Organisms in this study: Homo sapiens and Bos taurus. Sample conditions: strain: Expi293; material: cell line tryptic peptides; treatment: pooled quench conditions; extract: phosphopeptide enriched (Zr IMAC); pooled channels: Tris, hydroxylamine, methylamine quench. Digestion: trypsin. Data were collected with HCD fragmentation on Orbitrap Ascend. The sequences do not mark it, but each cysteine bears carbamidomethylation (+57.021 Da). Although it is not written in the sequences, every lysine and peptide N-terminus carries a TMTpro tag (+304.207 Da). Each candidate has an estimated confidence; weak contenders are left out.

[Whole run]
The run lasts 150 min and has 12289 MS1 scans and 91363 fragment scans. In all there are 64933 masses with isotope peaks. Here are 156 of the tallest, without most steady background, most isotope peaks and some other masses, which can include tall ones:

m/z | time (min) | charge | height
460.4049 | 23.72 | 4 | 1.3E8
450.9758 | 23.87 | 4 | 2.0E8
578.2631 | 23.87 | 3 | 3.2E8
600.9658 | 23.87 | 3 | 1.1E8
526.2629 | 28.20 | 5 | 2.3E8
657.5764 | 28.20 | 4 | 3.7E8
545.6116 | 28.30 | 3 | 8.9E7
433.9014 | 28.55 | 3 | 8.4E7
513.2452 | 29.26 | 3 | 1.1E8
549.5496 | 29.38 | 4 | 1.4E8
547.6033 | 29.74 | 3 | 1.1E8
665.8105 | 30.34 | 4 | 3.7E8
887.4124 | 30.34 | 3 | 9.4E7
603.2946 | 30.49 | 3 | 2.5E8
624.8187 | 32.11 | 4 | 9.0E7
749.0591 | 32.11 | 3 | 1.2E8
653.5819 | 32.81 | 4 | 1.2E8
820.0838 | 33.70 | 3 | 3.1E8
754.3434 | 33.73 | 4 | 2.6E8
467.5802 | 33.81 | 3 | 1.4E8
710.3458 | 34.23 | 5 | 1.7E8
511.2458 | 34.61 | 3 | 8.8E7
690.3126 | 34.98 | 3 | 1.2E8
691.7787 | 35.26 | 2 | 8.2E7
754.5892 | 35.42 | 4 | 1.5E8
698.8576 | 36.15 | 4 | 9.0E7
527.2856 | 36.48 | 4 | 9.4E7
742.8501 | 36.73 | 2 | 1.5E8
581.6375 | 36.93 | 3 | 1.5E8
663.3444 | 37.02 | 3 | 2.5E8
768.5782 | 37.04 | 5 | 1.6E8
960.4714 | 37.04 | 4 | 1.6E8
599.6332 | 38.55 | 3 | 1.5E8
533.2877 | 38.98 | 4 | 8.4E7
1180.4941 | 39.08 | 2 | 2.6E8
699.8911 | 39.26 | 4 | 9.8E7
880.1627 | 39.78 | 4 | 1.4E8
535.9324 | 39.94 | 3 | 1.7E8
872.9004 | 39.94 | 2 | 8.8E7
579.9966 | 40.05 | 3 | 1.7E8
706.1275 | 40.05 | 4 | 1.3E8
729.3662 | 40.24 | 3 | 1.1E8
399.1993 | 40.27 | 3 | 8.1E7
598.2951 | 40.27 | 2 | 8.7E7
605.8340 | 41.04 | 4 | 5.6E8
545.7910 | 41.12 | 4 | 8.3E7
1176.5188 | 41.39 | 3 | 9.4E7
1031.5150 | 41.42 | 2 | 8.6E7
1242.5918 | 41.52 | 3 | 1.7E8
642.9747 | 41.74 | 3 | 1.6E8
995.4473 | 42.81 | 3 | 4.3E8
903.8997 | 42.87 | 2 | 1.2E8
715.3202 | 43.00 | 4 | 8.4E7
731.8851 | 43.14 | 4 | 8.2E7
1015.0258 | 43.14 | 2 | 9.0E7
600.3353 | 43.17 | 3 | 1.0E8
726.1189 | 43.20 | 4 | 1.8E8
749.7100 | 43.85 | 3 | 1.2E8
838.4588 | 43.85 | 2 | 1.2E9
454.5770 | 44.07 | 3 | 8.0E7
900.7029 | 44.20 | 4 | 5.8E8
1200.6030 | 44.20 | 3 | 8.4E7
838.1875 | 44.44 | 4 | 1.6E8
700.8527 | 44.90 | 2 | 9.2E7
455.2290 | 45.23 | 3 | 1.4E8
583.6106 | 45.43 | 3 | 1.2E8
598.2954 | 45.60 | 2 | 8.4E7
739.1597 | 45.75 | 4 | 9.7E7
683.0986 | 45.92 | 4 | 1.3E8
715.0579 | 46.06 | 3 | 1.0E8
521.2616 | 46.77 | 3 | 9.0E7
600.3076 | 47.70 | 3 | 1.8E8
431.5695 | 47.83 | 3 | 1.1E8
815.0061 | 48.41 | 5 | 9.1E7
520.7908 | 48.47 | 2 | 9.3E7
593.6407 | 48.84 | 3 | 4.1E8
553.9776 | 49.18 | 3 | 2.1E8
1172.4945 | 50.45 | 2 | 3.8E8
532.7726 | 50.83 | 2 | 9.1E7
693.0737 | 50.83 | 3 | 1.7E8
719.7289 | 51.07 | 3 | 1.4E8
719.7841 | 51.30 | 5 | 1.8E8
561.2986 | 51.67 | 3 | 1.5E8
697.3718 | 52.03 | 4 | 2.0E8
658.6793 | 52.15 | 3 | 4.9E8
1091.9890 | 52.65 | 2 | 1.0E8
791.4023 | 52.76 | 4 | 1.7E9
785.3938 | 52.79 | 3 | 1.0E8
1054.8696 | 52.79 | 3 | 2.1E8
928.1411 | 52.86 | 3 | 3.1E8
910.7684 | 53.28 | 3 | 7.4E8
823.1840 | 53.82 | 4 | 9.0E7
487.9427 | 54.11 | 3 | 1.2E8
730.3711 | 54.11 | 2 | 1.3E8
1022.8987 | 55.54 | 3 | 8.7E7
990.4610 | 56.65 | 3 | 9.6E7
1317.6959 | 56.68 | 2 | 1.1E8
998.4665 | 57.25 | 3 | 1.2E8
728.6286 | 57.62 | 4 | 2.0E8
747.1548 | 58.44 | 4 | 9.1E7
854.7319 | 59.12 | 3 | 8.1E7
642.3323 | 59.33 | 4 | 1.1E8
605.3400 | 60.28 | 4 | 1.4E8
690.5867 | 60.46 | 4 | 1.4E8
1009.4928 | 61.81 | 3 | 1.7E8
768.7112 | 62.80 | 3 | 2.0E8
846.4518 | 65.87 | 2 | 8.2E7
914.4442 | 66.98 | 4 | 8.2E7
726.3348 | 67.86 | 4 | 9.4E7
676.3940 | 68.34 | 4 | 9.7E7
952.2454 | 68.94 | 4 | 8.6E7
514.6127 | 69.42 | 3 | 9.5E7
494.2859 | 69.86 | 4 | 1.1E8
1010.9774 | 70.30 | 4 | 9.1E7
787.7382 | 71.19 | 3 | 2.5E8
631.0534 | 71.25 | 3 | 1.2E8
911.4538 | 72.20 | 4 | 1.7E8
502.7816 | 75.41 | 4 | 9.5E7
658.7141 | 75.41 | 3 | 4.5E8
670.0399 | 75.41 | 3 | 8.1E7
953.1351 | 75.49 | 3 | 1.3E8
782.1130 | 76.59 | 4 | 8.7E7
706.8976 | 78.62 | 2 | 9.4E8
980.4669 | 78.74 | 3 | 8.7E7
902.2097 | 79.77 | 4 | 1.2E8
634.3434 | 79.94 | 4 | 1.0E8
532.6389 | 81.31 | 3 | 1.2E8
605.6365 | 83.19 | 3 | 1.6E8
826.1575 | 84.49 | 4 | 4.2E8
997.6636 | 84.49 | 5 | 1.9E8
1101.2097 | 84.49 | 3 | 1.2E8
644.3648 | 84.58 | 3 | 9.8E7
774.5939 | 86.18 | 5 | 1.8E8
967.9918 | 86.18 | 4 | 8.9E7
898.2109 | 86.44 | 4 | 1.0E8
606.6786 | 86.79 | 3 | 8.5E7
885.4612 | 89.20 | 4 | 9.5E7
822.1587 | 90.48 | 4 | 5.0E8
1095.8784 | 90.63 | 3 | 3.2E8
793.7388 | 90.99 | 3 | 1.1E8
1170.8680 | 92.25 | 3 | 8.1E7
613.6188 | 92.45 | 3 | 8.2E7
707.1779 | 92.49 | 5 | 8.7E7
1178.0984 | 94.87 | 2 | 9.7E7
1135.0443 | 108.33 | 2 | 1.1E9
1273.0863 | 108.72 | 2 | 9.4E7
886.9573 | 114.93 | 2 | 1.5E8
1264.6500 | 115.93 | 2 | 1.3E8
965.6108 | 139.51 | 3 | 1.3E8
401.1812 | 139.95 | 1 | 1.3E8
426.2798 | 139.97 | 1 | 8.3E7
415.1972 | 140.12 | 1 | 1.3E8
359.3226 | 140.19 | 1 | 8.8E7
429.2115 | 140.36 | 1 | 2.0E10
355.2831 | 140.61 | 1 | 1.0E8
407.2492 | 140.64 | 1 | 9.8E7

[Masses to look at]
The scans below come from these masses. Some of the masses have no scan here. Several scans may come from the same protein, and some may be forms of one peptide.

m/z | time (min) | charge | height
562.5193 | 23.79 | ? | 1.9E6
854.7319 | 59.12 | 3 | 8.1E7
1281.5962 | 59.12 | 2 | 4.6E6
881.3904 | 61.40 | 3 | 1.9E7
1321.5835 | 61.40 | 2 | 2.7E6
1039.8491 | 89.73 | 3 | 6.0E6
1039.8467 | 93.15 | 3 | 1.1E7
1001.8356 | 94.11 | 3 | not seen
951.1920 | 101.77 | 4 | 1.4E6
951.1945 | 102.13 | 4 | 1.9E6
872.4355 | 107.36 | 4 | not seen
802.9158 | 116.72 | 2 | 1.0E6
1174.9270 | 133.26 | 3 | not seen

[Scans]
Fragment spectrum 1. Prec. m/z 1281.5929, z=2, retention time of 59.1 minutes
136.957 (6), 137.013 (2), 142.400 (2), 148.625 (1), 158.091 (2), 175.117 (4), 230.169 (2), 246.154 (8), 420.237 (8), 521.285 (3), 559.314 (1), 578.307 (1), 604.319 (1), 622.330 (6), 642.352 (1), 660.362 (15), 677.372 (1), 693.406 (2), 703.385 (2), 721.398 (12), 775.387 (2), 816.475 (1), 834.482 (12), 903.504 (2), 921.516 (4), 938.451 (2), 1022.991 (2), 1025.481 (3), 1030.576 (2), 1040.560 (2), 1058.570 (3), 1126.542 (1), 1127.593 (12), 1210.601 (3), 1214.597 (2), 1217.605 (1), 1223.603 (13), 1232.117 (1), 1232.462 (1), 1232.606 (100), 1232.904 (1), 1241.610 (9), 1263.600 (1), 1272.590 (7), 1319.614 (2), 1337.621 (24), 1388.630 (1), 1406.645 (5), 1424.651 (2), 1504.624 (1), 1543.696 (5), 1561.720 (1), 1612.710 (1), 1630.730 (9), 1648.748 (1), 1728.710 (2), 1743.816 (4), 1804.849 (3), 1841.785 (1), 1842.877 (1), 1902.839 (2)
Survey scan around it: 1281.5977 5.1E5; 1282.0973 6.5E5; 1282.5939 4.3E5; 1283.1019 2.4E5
Possible sequences:
1. DTTVISHS[Phospho]PNTSYDTALEAR, almost certain, 99%
What each peak is:
158.091  y1-NH3
175.117  y1
246.154  y2
420.237  b1
521.285  b2
559.314  y5
604.319  b3-H2O
622.330  b3
642.352  y6-H2O
660.362  y6
693.406  a4
703.385  b4-H2O
721.398  b4
775.387  y7
816.475  b5-H2O
834.482  b5
903.504  b6-H2O
921.516  b6
938.451  y8
1022.991  y19-H3PO4(2+)
1025.481  y9
1030.576  a7
1040.560  b7-H2O
1058.570  b7
1127.593  b8-H3PO4
1232.606  prec-H3PO4(2+)
1272.590  prec-H2O(2+)
1319.614  y12-H2O
1337.621  y12
1406.645  y13-H3PO4
1504.624  y13
1543.696  y14-H3PO4
1630.730  y15-H3PO4
1728.710  y15
1743.816  y16-H3PO4
1804.849  b14-H3PO4
1841.785  y16
1842.877  y17-H3PO4
1902.839  b14

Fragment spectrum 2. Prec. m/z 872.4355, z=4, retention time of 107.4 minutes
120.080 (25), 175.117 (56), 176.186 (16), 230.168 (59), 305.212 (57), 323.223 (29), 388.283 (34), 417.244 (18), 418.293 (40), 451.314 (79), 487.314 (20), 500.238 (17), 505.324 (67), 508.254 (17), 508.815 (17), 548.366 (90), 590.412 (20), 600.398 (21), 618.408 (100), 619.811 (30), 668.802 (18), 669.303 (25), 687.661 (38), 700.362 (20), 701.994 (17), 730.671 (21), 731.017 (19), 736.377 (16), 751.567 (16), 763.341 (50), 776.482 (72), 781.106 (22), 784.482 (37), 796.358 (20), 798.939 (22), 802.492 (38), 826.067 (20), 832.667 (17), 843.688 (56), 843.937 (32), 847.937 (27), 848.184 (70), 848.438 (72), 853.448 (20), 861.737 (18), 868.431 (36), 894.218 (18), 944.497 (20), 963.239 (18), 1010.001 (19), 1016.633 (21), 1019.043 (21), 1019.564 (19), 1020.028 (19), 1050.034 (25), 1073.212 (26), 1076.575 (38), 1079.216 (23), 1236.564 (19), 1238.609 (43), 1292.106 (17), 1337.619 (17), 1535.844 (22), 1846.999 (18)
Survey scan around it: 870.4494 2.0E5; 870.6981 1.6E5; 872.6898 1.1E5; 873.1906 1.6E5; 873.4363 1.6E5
Possible sequences:
1. LSIPSLTCNPDKTDGPVFHS[Phospho]NTLER, more likely than not, 75%
2. LSIPSLTCNPDKTDGPVFHSNT[Phospho]LER, less likely, 15%
What each peak is for the first candidate:
120.080  Imm-F
175.117  y1
305.212  intact tag
417.244  y3
418.293  b1
487.314  b2-H2O
505.324  b2
590.412  a3
600.398  b3-H2O
618.408  b3
619.811  y11-H3PO4(2+)
668.802  y11(2+)
669.303  y11(2+) M+1
784.482  b5-H2O
802.492  b5
847.937  prec-H3PO4(4+)
848.184  prec-H3PO4(4+) M+1
848.438  prec-H3PO4(4+) M+2
1016.633  b7
1050.034  y16-H3PO4(2+)
1238.609  y11-H3PO4

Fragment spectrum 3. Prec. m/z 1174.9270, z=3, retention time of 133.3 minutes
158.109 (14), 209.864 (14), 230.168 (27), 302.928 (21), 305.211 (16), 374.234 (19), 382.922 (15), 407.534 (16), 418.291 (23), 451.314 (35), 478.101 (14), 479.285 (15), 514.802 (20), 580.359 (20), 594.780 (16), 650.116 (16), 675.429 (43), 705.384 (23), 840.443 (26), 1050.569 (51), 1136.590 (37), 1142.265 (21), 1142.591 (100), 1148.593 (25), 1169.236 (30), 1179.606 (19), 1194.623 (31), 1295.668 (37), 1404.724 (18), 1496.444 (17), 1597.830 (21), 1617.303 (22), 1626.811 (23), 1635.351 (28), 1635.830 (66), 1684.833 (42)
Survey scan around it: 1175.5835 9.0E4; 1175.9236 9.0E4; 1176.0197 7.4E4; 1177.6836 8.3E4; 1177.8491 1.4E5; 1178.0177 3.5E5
Possible sequences:
1. S[Phospho]LMSISNAGSGLLSHSSTLTGSPIMEEK, about even, 60%
2. SLMS[Phospho]ISNAGSGLLSHSSTLTGSPIMEEK, less likely, 25%
3. SLMSIS[Phospho]NAGSGLLSHSSTLTGSPIMEEK, less likely, 5%
What each peak is for the first candidate:
305.211  intact tag
451.314  y1
580.359  y2
705.384  b4-H3PO4
840.443  y4
1050.569  y6
1142.265  prec-H3PO4(3+)
1169.236  prec-NH3(3+)
1194.623  y8
1295.668  y9
1404.724  b12-H3PO4

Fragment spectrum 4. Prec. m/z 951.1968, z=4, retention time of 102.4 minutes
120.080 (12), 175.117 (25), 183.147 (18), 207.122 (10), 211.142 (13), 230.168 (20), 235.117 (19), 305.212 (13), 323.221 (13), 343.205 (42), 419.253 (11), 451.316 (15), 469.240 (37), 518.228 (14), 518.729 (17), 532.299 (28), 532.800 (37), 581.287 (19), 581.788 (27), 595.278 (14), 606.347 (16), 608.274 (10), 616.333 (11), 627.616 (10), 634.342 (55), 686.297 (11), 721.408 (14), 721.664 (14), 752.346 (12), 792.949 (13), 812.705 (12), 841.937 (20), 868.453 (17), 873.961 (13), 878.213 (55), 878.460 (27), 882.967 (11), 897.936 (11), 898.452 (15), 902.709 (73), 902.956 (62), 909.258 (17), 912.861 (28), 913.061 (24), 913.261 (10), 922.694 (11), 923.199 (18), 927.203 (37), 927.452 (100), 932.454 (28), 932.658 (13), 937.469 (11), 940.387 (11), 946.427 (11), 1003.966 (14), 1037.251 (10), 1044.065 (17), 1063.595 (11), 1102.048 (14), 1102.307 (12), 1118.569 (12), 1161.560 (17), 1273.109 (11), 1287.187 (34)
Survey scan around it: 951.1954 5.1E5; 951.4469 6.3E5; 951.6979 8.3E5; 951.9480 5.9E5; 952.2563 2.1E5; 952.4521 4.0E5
Possible sequences:
1. NSQPHS[Phospho]PTSSLTSGGSLPLLQS[Phospho]PPSTRLS[Phospho]PAR, about even, 40%
2. NSQPHS[Phospho]PTSSLTSGGSLPLLQS[Phospho]PPS[Phospho]TRLSPAR, less likely, 10%
What each peak is for the first candidate:
175.117  y1
305.212  intact tag
343.205  y3
419.253  b1
469.240  b6-H3PO4(2+)
518.228  b6(2+)
518.729  b6(2+) M+1
532.299  y10-H3PO4(2+)
581.287  y10(2+)
606.347  a3
608.274  b8-H2O(2+)
616.333  b3-H2O
634.342  b3
868.453  b5
937.469  b6-H3PO4
946.427  b16-H2O(2+)
1063.595  y10-H3PO4
1161.560  y10

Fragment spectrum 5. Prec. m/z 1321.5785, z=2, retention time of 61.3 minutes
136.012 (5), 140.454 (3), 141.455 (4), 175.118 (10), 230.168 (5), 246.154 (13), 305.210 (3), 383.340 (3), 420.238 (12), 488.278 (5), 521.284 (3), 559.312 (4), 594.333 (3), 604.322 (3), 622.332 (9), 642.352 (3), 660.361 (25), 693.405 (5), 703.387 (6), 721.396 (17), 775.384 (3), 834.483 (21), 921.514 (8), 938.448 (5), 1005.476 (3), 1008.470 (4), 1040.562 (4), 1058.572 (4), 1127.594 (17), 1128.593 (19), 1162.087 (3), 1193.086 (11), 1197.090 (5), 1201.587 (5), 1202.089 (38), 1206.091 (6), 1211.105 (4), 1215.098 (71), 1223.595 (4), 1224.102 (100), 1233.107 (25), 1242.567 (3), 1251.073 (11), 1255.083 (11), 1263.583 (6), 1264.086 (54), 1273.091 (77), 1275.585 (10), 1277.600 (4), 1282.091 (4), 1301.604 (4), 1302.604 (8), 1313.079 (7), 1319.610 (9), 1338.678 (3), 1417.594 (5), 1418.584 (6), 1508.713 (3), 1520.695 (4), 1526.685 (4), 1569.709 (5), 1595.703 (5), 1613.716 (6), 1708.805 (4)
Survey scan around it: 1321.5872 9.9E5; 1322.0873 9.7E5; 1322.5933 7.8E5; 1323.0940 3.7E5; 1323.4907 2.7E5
Against scan 1, the neutral mass is about 79.97 Da heavier. Recurring here: that scan's b6, b7, y1, y2, y5, y6, y7 and y8. Shifted by that mass: that scan's y12 to 1417.594.
Possible sequences:
1. DTTVISHS[Phospho]PNTS[Phospho]YDTALEAR, more likely than not, 80%
2. DTTVISHS[Phospho]PNT[Phospho]SYDTALEAR, less likely, 20%
What each peak is for the first candidate:
175.118  y1
246.154  y2
305.210  intact tag
420.238  b1
488.278  y4
521.284  b2
559.312  y5
594.333  a3
604.322  b3-H2O
622.332  b3
642.352  y6-H2O
660.361  y6
693.405  a4
703.387  b4-H2O
721.396  b4
775.384  y7
834.483  b5
921.514  b6
938.448  y8
1040.562  b7-H2O
1058.572  b7
1127.594  b8-H3PO4
1128.593  b8-H3PO4 M+1
1319.610  y12-H3PO4
1338.678  b10-H3PO4
1417.594  y12
1520.695  b11-NH3

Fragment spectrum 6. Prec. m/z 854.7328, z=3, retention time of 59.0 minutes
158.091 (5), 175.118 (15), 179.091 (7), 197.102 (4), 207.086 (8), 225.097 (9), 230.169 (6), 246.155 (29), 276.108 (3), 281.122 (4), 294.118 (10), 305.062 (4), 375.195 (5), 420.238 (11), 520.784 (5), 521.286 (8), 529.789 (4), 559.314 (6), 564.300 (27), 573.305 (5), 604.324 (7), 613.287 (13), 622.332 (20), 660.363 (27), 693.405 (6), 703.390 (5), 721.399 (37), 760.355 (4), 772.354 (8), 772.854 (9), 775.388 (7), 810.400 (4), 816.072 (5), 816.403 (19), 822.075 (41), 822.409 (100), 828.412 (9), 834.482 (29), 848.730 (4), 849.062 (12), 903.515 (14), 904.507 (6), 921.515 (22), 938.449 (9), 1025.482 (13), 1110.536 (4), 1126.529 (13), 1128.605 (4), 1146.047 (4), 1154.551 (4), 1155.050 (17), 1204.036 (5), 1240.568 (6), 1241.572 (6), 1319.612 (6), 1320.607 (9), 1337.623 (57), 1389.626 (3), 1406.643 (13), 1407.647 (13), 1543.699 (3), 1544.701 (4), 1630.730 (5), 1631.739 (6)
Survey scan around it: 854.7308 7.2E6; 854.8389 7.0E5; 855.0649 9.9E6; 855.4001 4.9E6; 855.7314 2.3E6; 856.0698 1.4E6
The same neutral mass as scan 1, in a different charge state and at about the same time. Shared peaks include that scan's y1, y2, y5, y6, y7, y8, y9 and y12.
Possible sequences:
1. DTTVISHS[Phospho]PNTSYDTALEAR, almost certain, 99%
What each peak is:
158.091  y1-NH3
175.118  y1
197.102  int SH-CO
207.086  int SH-H2O
225.097  int SH
246.155  y2
305.062  int HS[Phospho]
375.195  y3
420.238  b1
520.784  b7-H2O(2+)
521.286  b2
529.789  b7(2+)
559.314  y5
564.300  b8-H3PO4(2+)
604.324  b3-H2O
613.287  b8(2+)
622.332  b3
660.363  y6
693.405  a4
703.390  b4-H2O
721.399  b4
760.355  b11-H2O(2+)
772.354  y14-H3PO4(2+)
772.854  y14-H3PO4(2+) M+1
775.388  y7
822.075  prec-H3PO4(3+)
822.409  prec-H3PO4(3+) M+1
834.482  b5
848.730  prec-H2O(3+)
849.062  prec-NH3(3+)
921.515  b6
938.449  y8
1025.482  y9
1126.529  y10
1240.568  y11
1241.572  y11 M+1
1319.612  y12-H2O
1320.607  y12-NH3
1337.623  y12
1406.643  y13-H3PO4
1407.647  y13-H3PO4 M+1
1543.699  y14-H3PO4
1544.701  y14-H3PO4 M+1
1630.730  y15-H3PO4
1631.739  y15-H3PO4 M+1

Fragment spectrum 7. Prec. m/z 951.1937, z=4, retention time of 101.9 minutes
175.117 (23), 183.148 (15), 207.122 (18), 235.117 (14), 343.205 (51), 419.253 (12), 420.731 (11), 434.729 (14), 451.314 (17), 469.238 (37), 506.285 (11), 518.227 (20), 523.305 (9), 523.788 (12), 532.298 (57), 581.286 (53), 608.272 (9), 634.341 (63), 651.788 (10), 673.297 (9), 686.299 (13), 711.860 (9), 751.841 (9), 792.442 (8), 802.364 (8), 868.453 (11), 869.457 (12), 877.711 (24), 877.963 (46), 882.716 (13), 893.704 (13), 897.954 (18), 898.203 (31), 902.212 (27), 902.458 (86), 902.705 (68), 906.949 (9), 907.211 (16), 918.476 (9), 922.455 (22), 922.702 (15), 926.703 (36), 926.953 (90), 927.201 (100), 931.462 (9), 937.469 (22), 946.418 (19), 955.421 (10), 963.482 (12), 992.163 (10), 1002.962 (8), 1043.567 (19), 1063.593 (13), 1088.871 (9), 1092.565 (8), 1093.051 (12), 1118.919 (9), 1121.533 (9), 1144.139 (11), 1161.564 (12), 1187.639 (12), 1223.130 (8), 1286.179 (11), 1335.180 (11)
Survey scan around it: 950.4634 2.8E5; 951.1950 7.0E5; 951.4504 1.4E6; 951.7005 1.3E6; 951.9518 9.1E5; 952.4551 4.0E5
Possible sequences:
1. NSQPHS[Phospho]PTSSLTSGGSLPLLQS[Phospho]PPSTRLS[Phospho]PAR, about even, 45%
2. NSQPHS[Phospho]PT[Phospho]SSLTSGGSLPLLQSPPS[Phospho]TRLSPAR, less likely, 10%
3. NSQPHS[Phospho]PTSSLTSGGSLPLLQS[Phospho]PPS[Phospho]TRLSPAR, less likely, 10%
4. NSQPHS[Phospho]PTS[Phospho]SLTSGGSLPLLQSPPS[Phospho]TRLSPAR, less likely, 10%
What each peak is for the first candidate:
175.117  y1
343.205  y3
419.253  b1
434.729  b5(2+)
469.238  b6-H3PO4(2+)
506.285  b2
518.227  b6(2+)
532.298  y10-H3PO4(2+)
581.286  y10(2+)
608.272  b8-H2O(2+)
634.341  b3
651.788  b9-H2O(2+)
711.860  b11-H3PO4(2+)
751.841  b11-H2O(2+)
802.364  b12-H2O(2+)
868.453  b5
869.457  b5 M+1
926.703  prec-H3PO4(4+)
926.953  prec-H3PO4(4+) M+1
927.201  prec-H3PO4(4+) M+2
937.469  b6-H3PO4
946.418  b16-H2O(2+)
955.421  b16(2+)
1002.962  b17-H2O(2+)
1063.593  y10-H3PO4
1161.564  y10
1335.180  y26-H3PO4(2+)

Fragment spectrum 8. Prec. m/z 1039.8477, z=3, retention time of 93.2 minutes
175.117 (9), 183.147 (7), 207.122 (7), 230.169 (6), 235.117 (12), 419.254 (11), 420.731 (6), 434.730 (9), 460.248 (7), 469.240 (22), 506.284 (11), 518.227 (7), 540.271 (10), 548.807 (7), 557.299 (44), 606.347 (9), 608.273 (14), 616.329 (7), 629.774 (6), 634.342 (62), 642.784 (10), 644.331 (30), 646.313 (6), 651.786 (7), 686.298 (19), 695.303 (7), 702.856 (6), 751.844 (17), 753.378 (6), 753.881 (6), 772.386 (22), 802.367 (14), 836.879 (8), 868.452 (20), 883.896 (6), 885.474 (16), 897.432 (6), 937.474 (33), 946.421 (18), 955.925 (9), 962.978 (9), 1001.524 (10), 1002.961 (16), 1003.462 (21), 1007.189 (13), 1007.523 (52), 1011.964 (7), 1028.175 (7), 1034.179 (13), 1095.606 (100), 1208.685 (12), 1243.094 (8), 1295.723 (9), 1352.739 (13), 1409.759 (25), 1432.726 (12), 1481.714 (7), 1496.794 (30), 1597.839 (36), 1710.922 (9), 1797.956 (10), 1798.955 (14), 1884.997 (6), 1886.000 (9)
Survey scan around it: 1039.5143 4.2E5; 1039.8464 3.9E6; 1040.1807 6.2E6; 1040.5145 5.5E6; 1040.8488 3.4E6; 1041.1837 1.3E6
Possible sequences:
1. NSQPHS[Phospho]PTSSLTSGGSLPLLQSPPSTR, almost certain, 99%
What each peak is:
175.117  y1
207.122  int PH-CO
235.117  int PH
419.254  b1
434.730  b5(2+)
460.248  y4
469.240  b6-H3PO4(2+)
506.284  b2
518.227  b6(2+)
540.271  y5-NH3
557.299  y5
606.347  a3
608.273  b8-H2O(2+)
616.329  b3-H2O
634.342  b3
644.331  y6
651.786  b9-H2O(2+)
695.303  b10-H2O(2+)
751.844  b11-H2O(2+)
772.386  y7
802.367  b12-H2O(2+)
868.452  b5
885.474  y8
937.474  b6-H3PO4
946.421  b16-H2O(2+)
962.978  b17-H3PO4(2+)
1002.961  b17-H2O(2+)
1003.462  b17-NH3(2+)
1007.189  prec-H3PO4(3+)
1011.964  b17(2+)
1034.179  prec-NH3(3+)
1095.606  y10
1208.685  y11
1295.723  y12
1352.739  y13
1409.759  y14
1496.794  y15
1597.839  y16
1710.922  y17
1797.956  y18
1798.955  y18 M+1
1884.997  y19
1886.000  y19 M+1

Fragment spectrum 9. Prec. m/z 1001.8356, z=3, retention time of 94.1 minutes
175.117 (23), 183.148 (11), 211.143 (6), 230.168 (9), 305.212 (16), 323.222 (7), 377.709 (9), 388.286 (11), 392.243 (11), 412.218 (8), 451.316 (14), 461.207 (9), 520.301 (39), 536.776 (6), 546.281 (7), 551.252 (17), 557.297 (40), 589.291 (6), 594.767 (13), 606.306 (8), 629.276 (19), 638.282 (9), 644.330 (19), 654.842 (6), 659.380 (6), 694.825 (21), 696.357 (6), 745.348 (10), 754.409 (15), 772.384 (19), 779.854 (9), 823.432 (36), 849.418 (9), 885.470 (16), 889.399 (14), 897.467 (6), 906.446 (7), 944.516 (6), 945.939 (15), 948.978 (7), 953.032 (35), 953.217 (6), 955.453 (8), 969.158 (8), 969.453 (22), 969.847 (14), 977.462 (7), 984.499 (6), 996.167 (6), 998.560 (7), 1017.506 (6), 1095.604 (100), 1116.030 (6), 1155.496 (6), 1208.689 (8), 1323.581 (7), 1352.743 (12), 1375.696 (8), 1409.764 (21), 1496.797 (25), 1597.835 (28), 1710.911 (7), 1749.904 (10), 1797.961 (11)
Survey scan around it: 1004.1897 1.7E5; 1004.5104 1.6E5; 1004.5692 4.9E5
Compared with scan 8, the neutral mass is about 114.04 Da lighter. Recurring here: that scan's y10, y11, y13, y14, y15, y16, y17 and y18. Shifted by that mass, divided by the ion's charge: scan 8's b2 to 392.243 (b1 here), b3 to 520.301 (b2 here), b5 to 754.409 (b4 here), b5(2+) to 377.709 (b4(2+) here), b6(2+) to 461.207 (b5(2+) here).
Possible sequences:
1. SQPHS[Phospho]PTSSLTSGGSLPLLQSPPSTR, almost certain, 99%
What each peak is:
175.117  y1
183.148  int LP-CO
211.143  int LP
305.212  intact tag
377.709  b4(2+)
392.243  b1
412.218  b5-H3PO4(2+)
461.207  b5(2+)
520.301  b2
551.252  b7-H2O(2+)
557.297  y5
594.767  b8-H2O(2+)
638.282  b9-H2O(2+)
644.330  y6
654.842  b10-H3PO4(2+)
694.825  b10-H2O(2+)
745.348  b11-H2O(2+)
754.409  b4
772.384  y7
823.432  b5-H3PO4
849.418  b15-H3PO4(2+)
885.470  y8
889.399  b15-H2O(2+)
945.939  b16-H2O(2+)
998.560  y9
1095.604  y10
1208.689  y11
1352.743  y13
1409.764  y14
1496.797  y15
1597.835  y16
1710.911  y17
1797.961  y18

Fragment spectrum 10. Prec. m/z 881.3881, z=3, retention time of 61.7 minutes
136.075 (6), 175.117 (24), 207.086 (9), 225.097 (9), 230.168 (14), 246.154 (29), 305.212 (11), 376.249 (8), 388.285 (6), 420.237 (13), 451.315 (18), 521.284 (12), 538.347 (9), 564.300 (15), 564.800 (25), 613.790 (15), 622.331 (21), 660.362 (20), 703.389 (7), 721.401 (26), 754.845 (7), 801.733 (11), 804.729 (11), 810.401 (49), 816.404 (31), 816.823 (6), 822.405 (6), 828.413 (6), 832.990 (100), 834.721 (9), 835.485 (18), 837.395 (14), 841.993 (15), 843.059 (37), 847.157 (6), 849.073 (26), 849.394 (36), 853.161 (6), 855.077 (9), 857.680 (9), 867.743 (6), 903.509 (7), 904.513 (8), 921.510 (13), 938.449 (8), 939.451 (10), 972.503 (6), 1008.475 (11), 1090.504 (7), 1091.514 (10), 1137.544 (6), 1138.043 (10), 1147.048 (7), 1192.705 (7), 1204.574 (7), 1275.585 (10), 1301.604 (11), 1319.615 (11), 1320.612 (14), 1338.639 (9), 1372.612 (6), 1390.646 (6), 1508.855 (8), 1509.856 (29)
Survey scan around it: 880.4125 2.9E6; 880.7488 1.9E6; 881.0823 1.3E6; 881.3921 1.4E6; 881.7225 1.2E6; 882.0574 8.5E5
Relative to scan 6, the neutral mass is about 79.97 Da heavier. Shared peaks include scan 6's b2, b3, b4, b6, y1, y2, y6 and y8.
Possible sequences:
1. DTTVISHS[Phospho]PNTS[Phospho]YDTALEAR, more likely than not, 75%
2. DTTVISHS[Phospho]PNT[Phospho]SYDTALEAR, less likely, 20%
What each peak is for the first candidate:
136.075  Imm-Y
175.117  y1
246.154  y2
305.212  intact tag
420.237  b1
521.284  b2
564.300  b8-H3PO4(2+)
622.331  b3
660.362  y6
703.389  b4-H2O
721.401  b4
903.509  b6-H2O
921.510  b6
938.449  y8
1319.615  y12-H3PO4
1320.612  y12-H3PO4 M+1

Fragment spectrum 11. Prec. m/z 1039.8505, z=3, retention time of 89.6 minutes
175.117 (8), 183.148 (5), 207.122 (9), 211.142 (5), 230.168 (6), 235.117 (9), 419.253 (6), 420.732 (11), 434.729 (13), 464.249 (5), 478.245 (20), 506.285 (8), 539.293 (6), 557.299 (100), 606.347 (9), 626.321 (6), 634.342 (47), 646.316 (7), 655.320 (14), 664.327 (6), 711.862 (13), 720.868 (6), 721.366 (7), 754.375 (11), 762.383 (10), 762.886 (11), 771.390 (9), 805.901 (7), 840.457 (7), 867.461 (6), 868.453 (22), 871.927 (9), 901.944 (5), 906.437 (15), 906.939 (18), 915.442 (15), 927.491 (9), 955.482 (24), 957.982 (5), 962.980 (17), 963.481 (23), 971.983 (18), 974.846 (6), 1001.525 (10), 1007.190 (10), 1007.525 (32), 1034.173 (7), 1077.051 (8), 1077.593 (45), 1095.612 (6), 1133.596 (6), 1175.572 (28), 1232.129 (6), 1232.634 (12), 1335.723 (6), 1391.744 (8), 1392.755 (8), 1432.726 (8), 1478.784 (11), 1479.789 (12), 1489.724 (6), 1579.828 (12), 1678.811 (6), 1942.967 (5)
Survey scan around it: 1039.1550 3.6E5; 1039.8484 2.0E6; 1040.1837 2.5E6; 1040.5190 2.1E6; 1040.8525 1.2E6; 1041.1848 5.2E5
The same precursor as scan 8, but 4 min earlier. A modification may sit on another residue here, which would move the fragments between the two sites. Recurring here: scan 8's b1, b2, b3, b5, b5(2+), y1 and y5.
Possible sequences:
1. NSQPHSPTSSLTSGGSLPLLQS[Phospho]PPSTR, almost certain, 98%
What each peak is:
175.117  y1
183.148  int LP-CO
207.122  int PH-CO
211.142  int LP
235.117  int PH
419.253  b1
434.729  b5(2+)
478.245  b6(2+)
506.285  b2
539.293  y5-H2O
557.299  y5
606.347  a3
626.321  y6-H3PO4
634.342  b3
655.320  b10-H2O(2+)
664.327  b10(2+)
711.862  b11-H2O(2+)
720.868  b11(2+)
721.366  b11(2+) M+1
754.375  y7-H3PO4
762.383  b12-H2O(2+)
762.886  b12-H2O(2+) M+1
771.390  b12(2+)
805.901  b13-H2O(2+)
840.457  a5
867.461  y8-H3PO4
868.453  b5
871.927  b15(2+)
906.437  b16-H2O(2+)
906.939  b16-H2O(2+) M+1
915.442  b16(2+)
927.491  a6
955.482  b6
962.980  b17-H2O(2+)
963.481  b17-H2O(2+) M+1
971.983  b17(2+)
1007.190  prec-H3PO4(3+)
1007.525  prec-H3PO4(3+) M+1
1034.173  prec-NH3(3+)
1077.051  b19(2+)
1077.593  y10-H3PO4
1133.596  b20(2+)
1175.572  y10
1232.129  b22-H3PO4(2+)
1232.634  b22-H3PO4(2+) M+1
1391.744  y14-H3PO4
1392.755  y14-H3PO4 M+1
1478.784  y15-H3PO4
1479.789  y15-H3PO4 M+1
1489.724  y14
1579.828  y16-H3PO4
1942.967  b17

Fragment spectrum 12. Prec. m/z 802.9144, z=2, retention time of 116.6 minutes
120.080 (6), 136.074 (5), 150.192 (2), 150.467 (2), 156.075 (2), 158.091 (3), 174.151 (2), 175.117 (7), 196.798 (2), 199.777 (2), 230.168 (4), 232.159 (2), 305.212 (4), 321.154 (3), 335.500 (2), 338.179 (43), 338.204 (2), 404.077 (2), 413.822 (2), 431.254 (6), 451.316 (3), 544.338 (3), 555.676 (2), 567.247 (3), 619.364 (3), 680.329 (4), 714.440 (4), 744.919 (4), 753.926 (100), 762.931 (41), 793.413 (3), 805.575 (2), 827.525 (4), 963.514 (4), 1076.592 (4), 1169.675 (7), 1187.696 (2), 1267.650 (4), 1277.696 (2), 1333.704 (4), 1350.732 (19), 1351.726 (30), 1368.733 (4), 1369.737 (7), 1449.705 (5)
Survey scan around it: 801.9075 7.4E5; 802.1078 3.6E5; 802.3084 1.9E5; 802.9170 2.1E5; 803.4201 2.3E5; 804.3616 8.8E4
Possible sequences:
1. GS[Phospho]LGILLGGDYR, almost certain, 99%
What each peak is:
136.074  Imm-Y
158.091  y1-NH3
175.117  y1
305.212  intact tag
321.154  y2-NH3
338.179  y2
431.254  b2-H3PO4
544.338  b3-H3PO4
567.247  y5
680.329  y6
714.440  b5-H3PO4
753.926  prec-H3PO4(2+)
793.413  y7
827.525  b6-H3PO4
963.514  y9
1076.592  y10
1169.675  b10-H3PO4
1267.650  b10

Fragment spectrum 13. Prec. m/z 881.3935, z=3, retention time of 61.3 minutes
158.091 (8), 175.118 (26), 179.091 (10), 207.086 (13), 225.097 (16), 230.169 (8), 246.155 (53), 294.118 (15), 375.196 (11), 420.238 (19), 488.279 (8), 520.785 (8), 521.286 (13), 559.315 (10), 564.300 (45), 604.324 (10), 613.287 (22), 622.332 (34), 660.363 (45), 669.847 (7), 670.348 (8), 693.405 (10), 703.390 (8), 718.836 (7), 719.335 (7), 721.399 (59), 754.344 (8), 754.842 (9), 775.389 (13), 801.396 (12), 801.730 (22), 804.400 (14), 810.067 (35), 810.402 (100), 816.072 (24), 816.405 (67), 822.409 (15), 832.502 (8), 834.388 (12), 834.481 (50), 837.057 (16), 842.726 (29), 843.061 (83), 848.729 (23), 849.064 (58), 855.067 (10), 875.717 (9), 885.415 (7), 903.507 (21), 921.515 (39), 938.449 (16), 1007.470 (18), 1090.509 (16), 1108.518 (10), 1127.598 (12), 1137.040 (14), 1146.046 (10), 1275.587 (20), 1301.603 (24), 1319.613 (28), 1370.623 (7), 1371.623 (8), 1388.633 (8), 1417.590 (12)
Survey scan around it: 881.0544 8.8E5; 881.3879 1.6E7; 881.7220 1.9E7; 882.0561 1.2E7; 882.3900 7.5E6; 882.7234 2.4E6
Against scan 6, the neutral mass is about 79.98 Da heavier. Recurring here: scan 6's b8(2+), y1, y2, y3, y5, y6, y7 and y8. Moved by the same mass: scan 6's y12 to 1417.590.
Possible sequences:
1. DTTVISHS[Phospho]PNTS[Phospho]YDTALEAR, highly likely, 90%
2. DTTVIS[Phospho]HSPNTS[Phospho]YDTALEAR, less likely, 5%
What each peak is for the first candidate:
158.091  y1-NH3
175.118  y1
207.086  int SH-H2O
225.097  int SH
246.155  y2
375.196  y3
420.238  b1
488.279  y4
520.785  b7-H2O(2+)
521.286  b2
559.315  y5
564.300  b8-H3PO4(2+)
604.324  b3-H2O
613.287  b8(2+)
622.332  b3
660.363  y6
669.847  b10-H3PO4(2+)
670.348  b10-H3PO4(2+) M+1
693.405  a4
703.390  b4-H2O
718.836  b10(2+)
719.335  b10(2+) M+1
721.399  b4
775.389  y7
834.481  b5
848.729  prec-H3PO4(3+)
849.064  prec-H3PO4(3+) M+1
875.717  prec-NH3(3+)
903.507  b6-H2O
921.515  b6
938.449  y8
1007.470  y9-H3PO4
1108.518  y10-H3PO4
1127.598  b8-H3PO4
1319.613  y12-H3PO4
1417.590  y12

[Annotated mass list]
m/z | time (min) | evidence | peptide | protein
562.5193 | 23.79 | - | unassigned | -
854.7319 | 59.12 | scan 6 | DTTVISHS[Phospho]PNTSYDTALEAR | AMOT
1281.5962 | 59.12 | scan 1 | DTTVISHS[Phospho]PNTSYDTALEAR | AMOT
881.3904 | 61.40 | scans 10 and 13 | DTTVISHS[Phospho]PNTS[Phospho]YDTALEAR (site uncertain) | AMOT
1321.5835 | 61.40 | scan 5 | DTTVISHS[Phospho]PNTS[Phospho]YDTALEAR (site uncertain) | AMOT
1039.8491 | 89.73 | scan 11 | NSQPHSPTSSLTSGGSLPLLQS[Phospho]PPSTR | AMOT
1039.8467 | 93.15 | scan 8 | NSQPHS[Phospho]PTSSLTSGGSLPLLQSPPSTR | AMOT
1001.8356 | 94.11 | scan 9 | SQPHS[Phospho]PTSSLTSGGSLPLLQSPPSTR | AMOT
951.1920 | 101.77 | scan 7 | NSQPHS[Phospho]PTSSLTSGGSLPLLQS[Phospho]PPSTRLS[Phospho]PAR (only a guess) | AMOT, if the peptide is right
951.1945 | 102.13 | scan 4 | NSQPHS[Phospho]PTSSLTSGGSLPLLQS[Phospho]PPSTRLS[Phospho]PAR (only a guess) | AMOT, if the peptide is right
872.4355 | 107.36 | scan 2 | LSIPSLTCNPDKTDGPVFHS[Phospho]NTLER (site uncertain) | AMOT
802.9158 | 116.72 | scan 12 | GS[Phospho]LGILLGGDYR | AMOT
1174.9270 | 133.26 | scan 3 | S[Phospho]LMSISNAGSGLLSHSSTLTGSPIMEEK (site uncertain) | AMOT

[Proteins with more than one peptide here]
- Scans 1, 2, 3, 5, 6, 8, 9, 10, 11, 12 and 13: 6 peptides of Angiomotin (AMOT, Q4VCS5). These scans cover residues 304-330, 707-726, 787-814, 822-833 and 1040-1064 of its 1084 residues. Scans 4 and 7 may belong here too.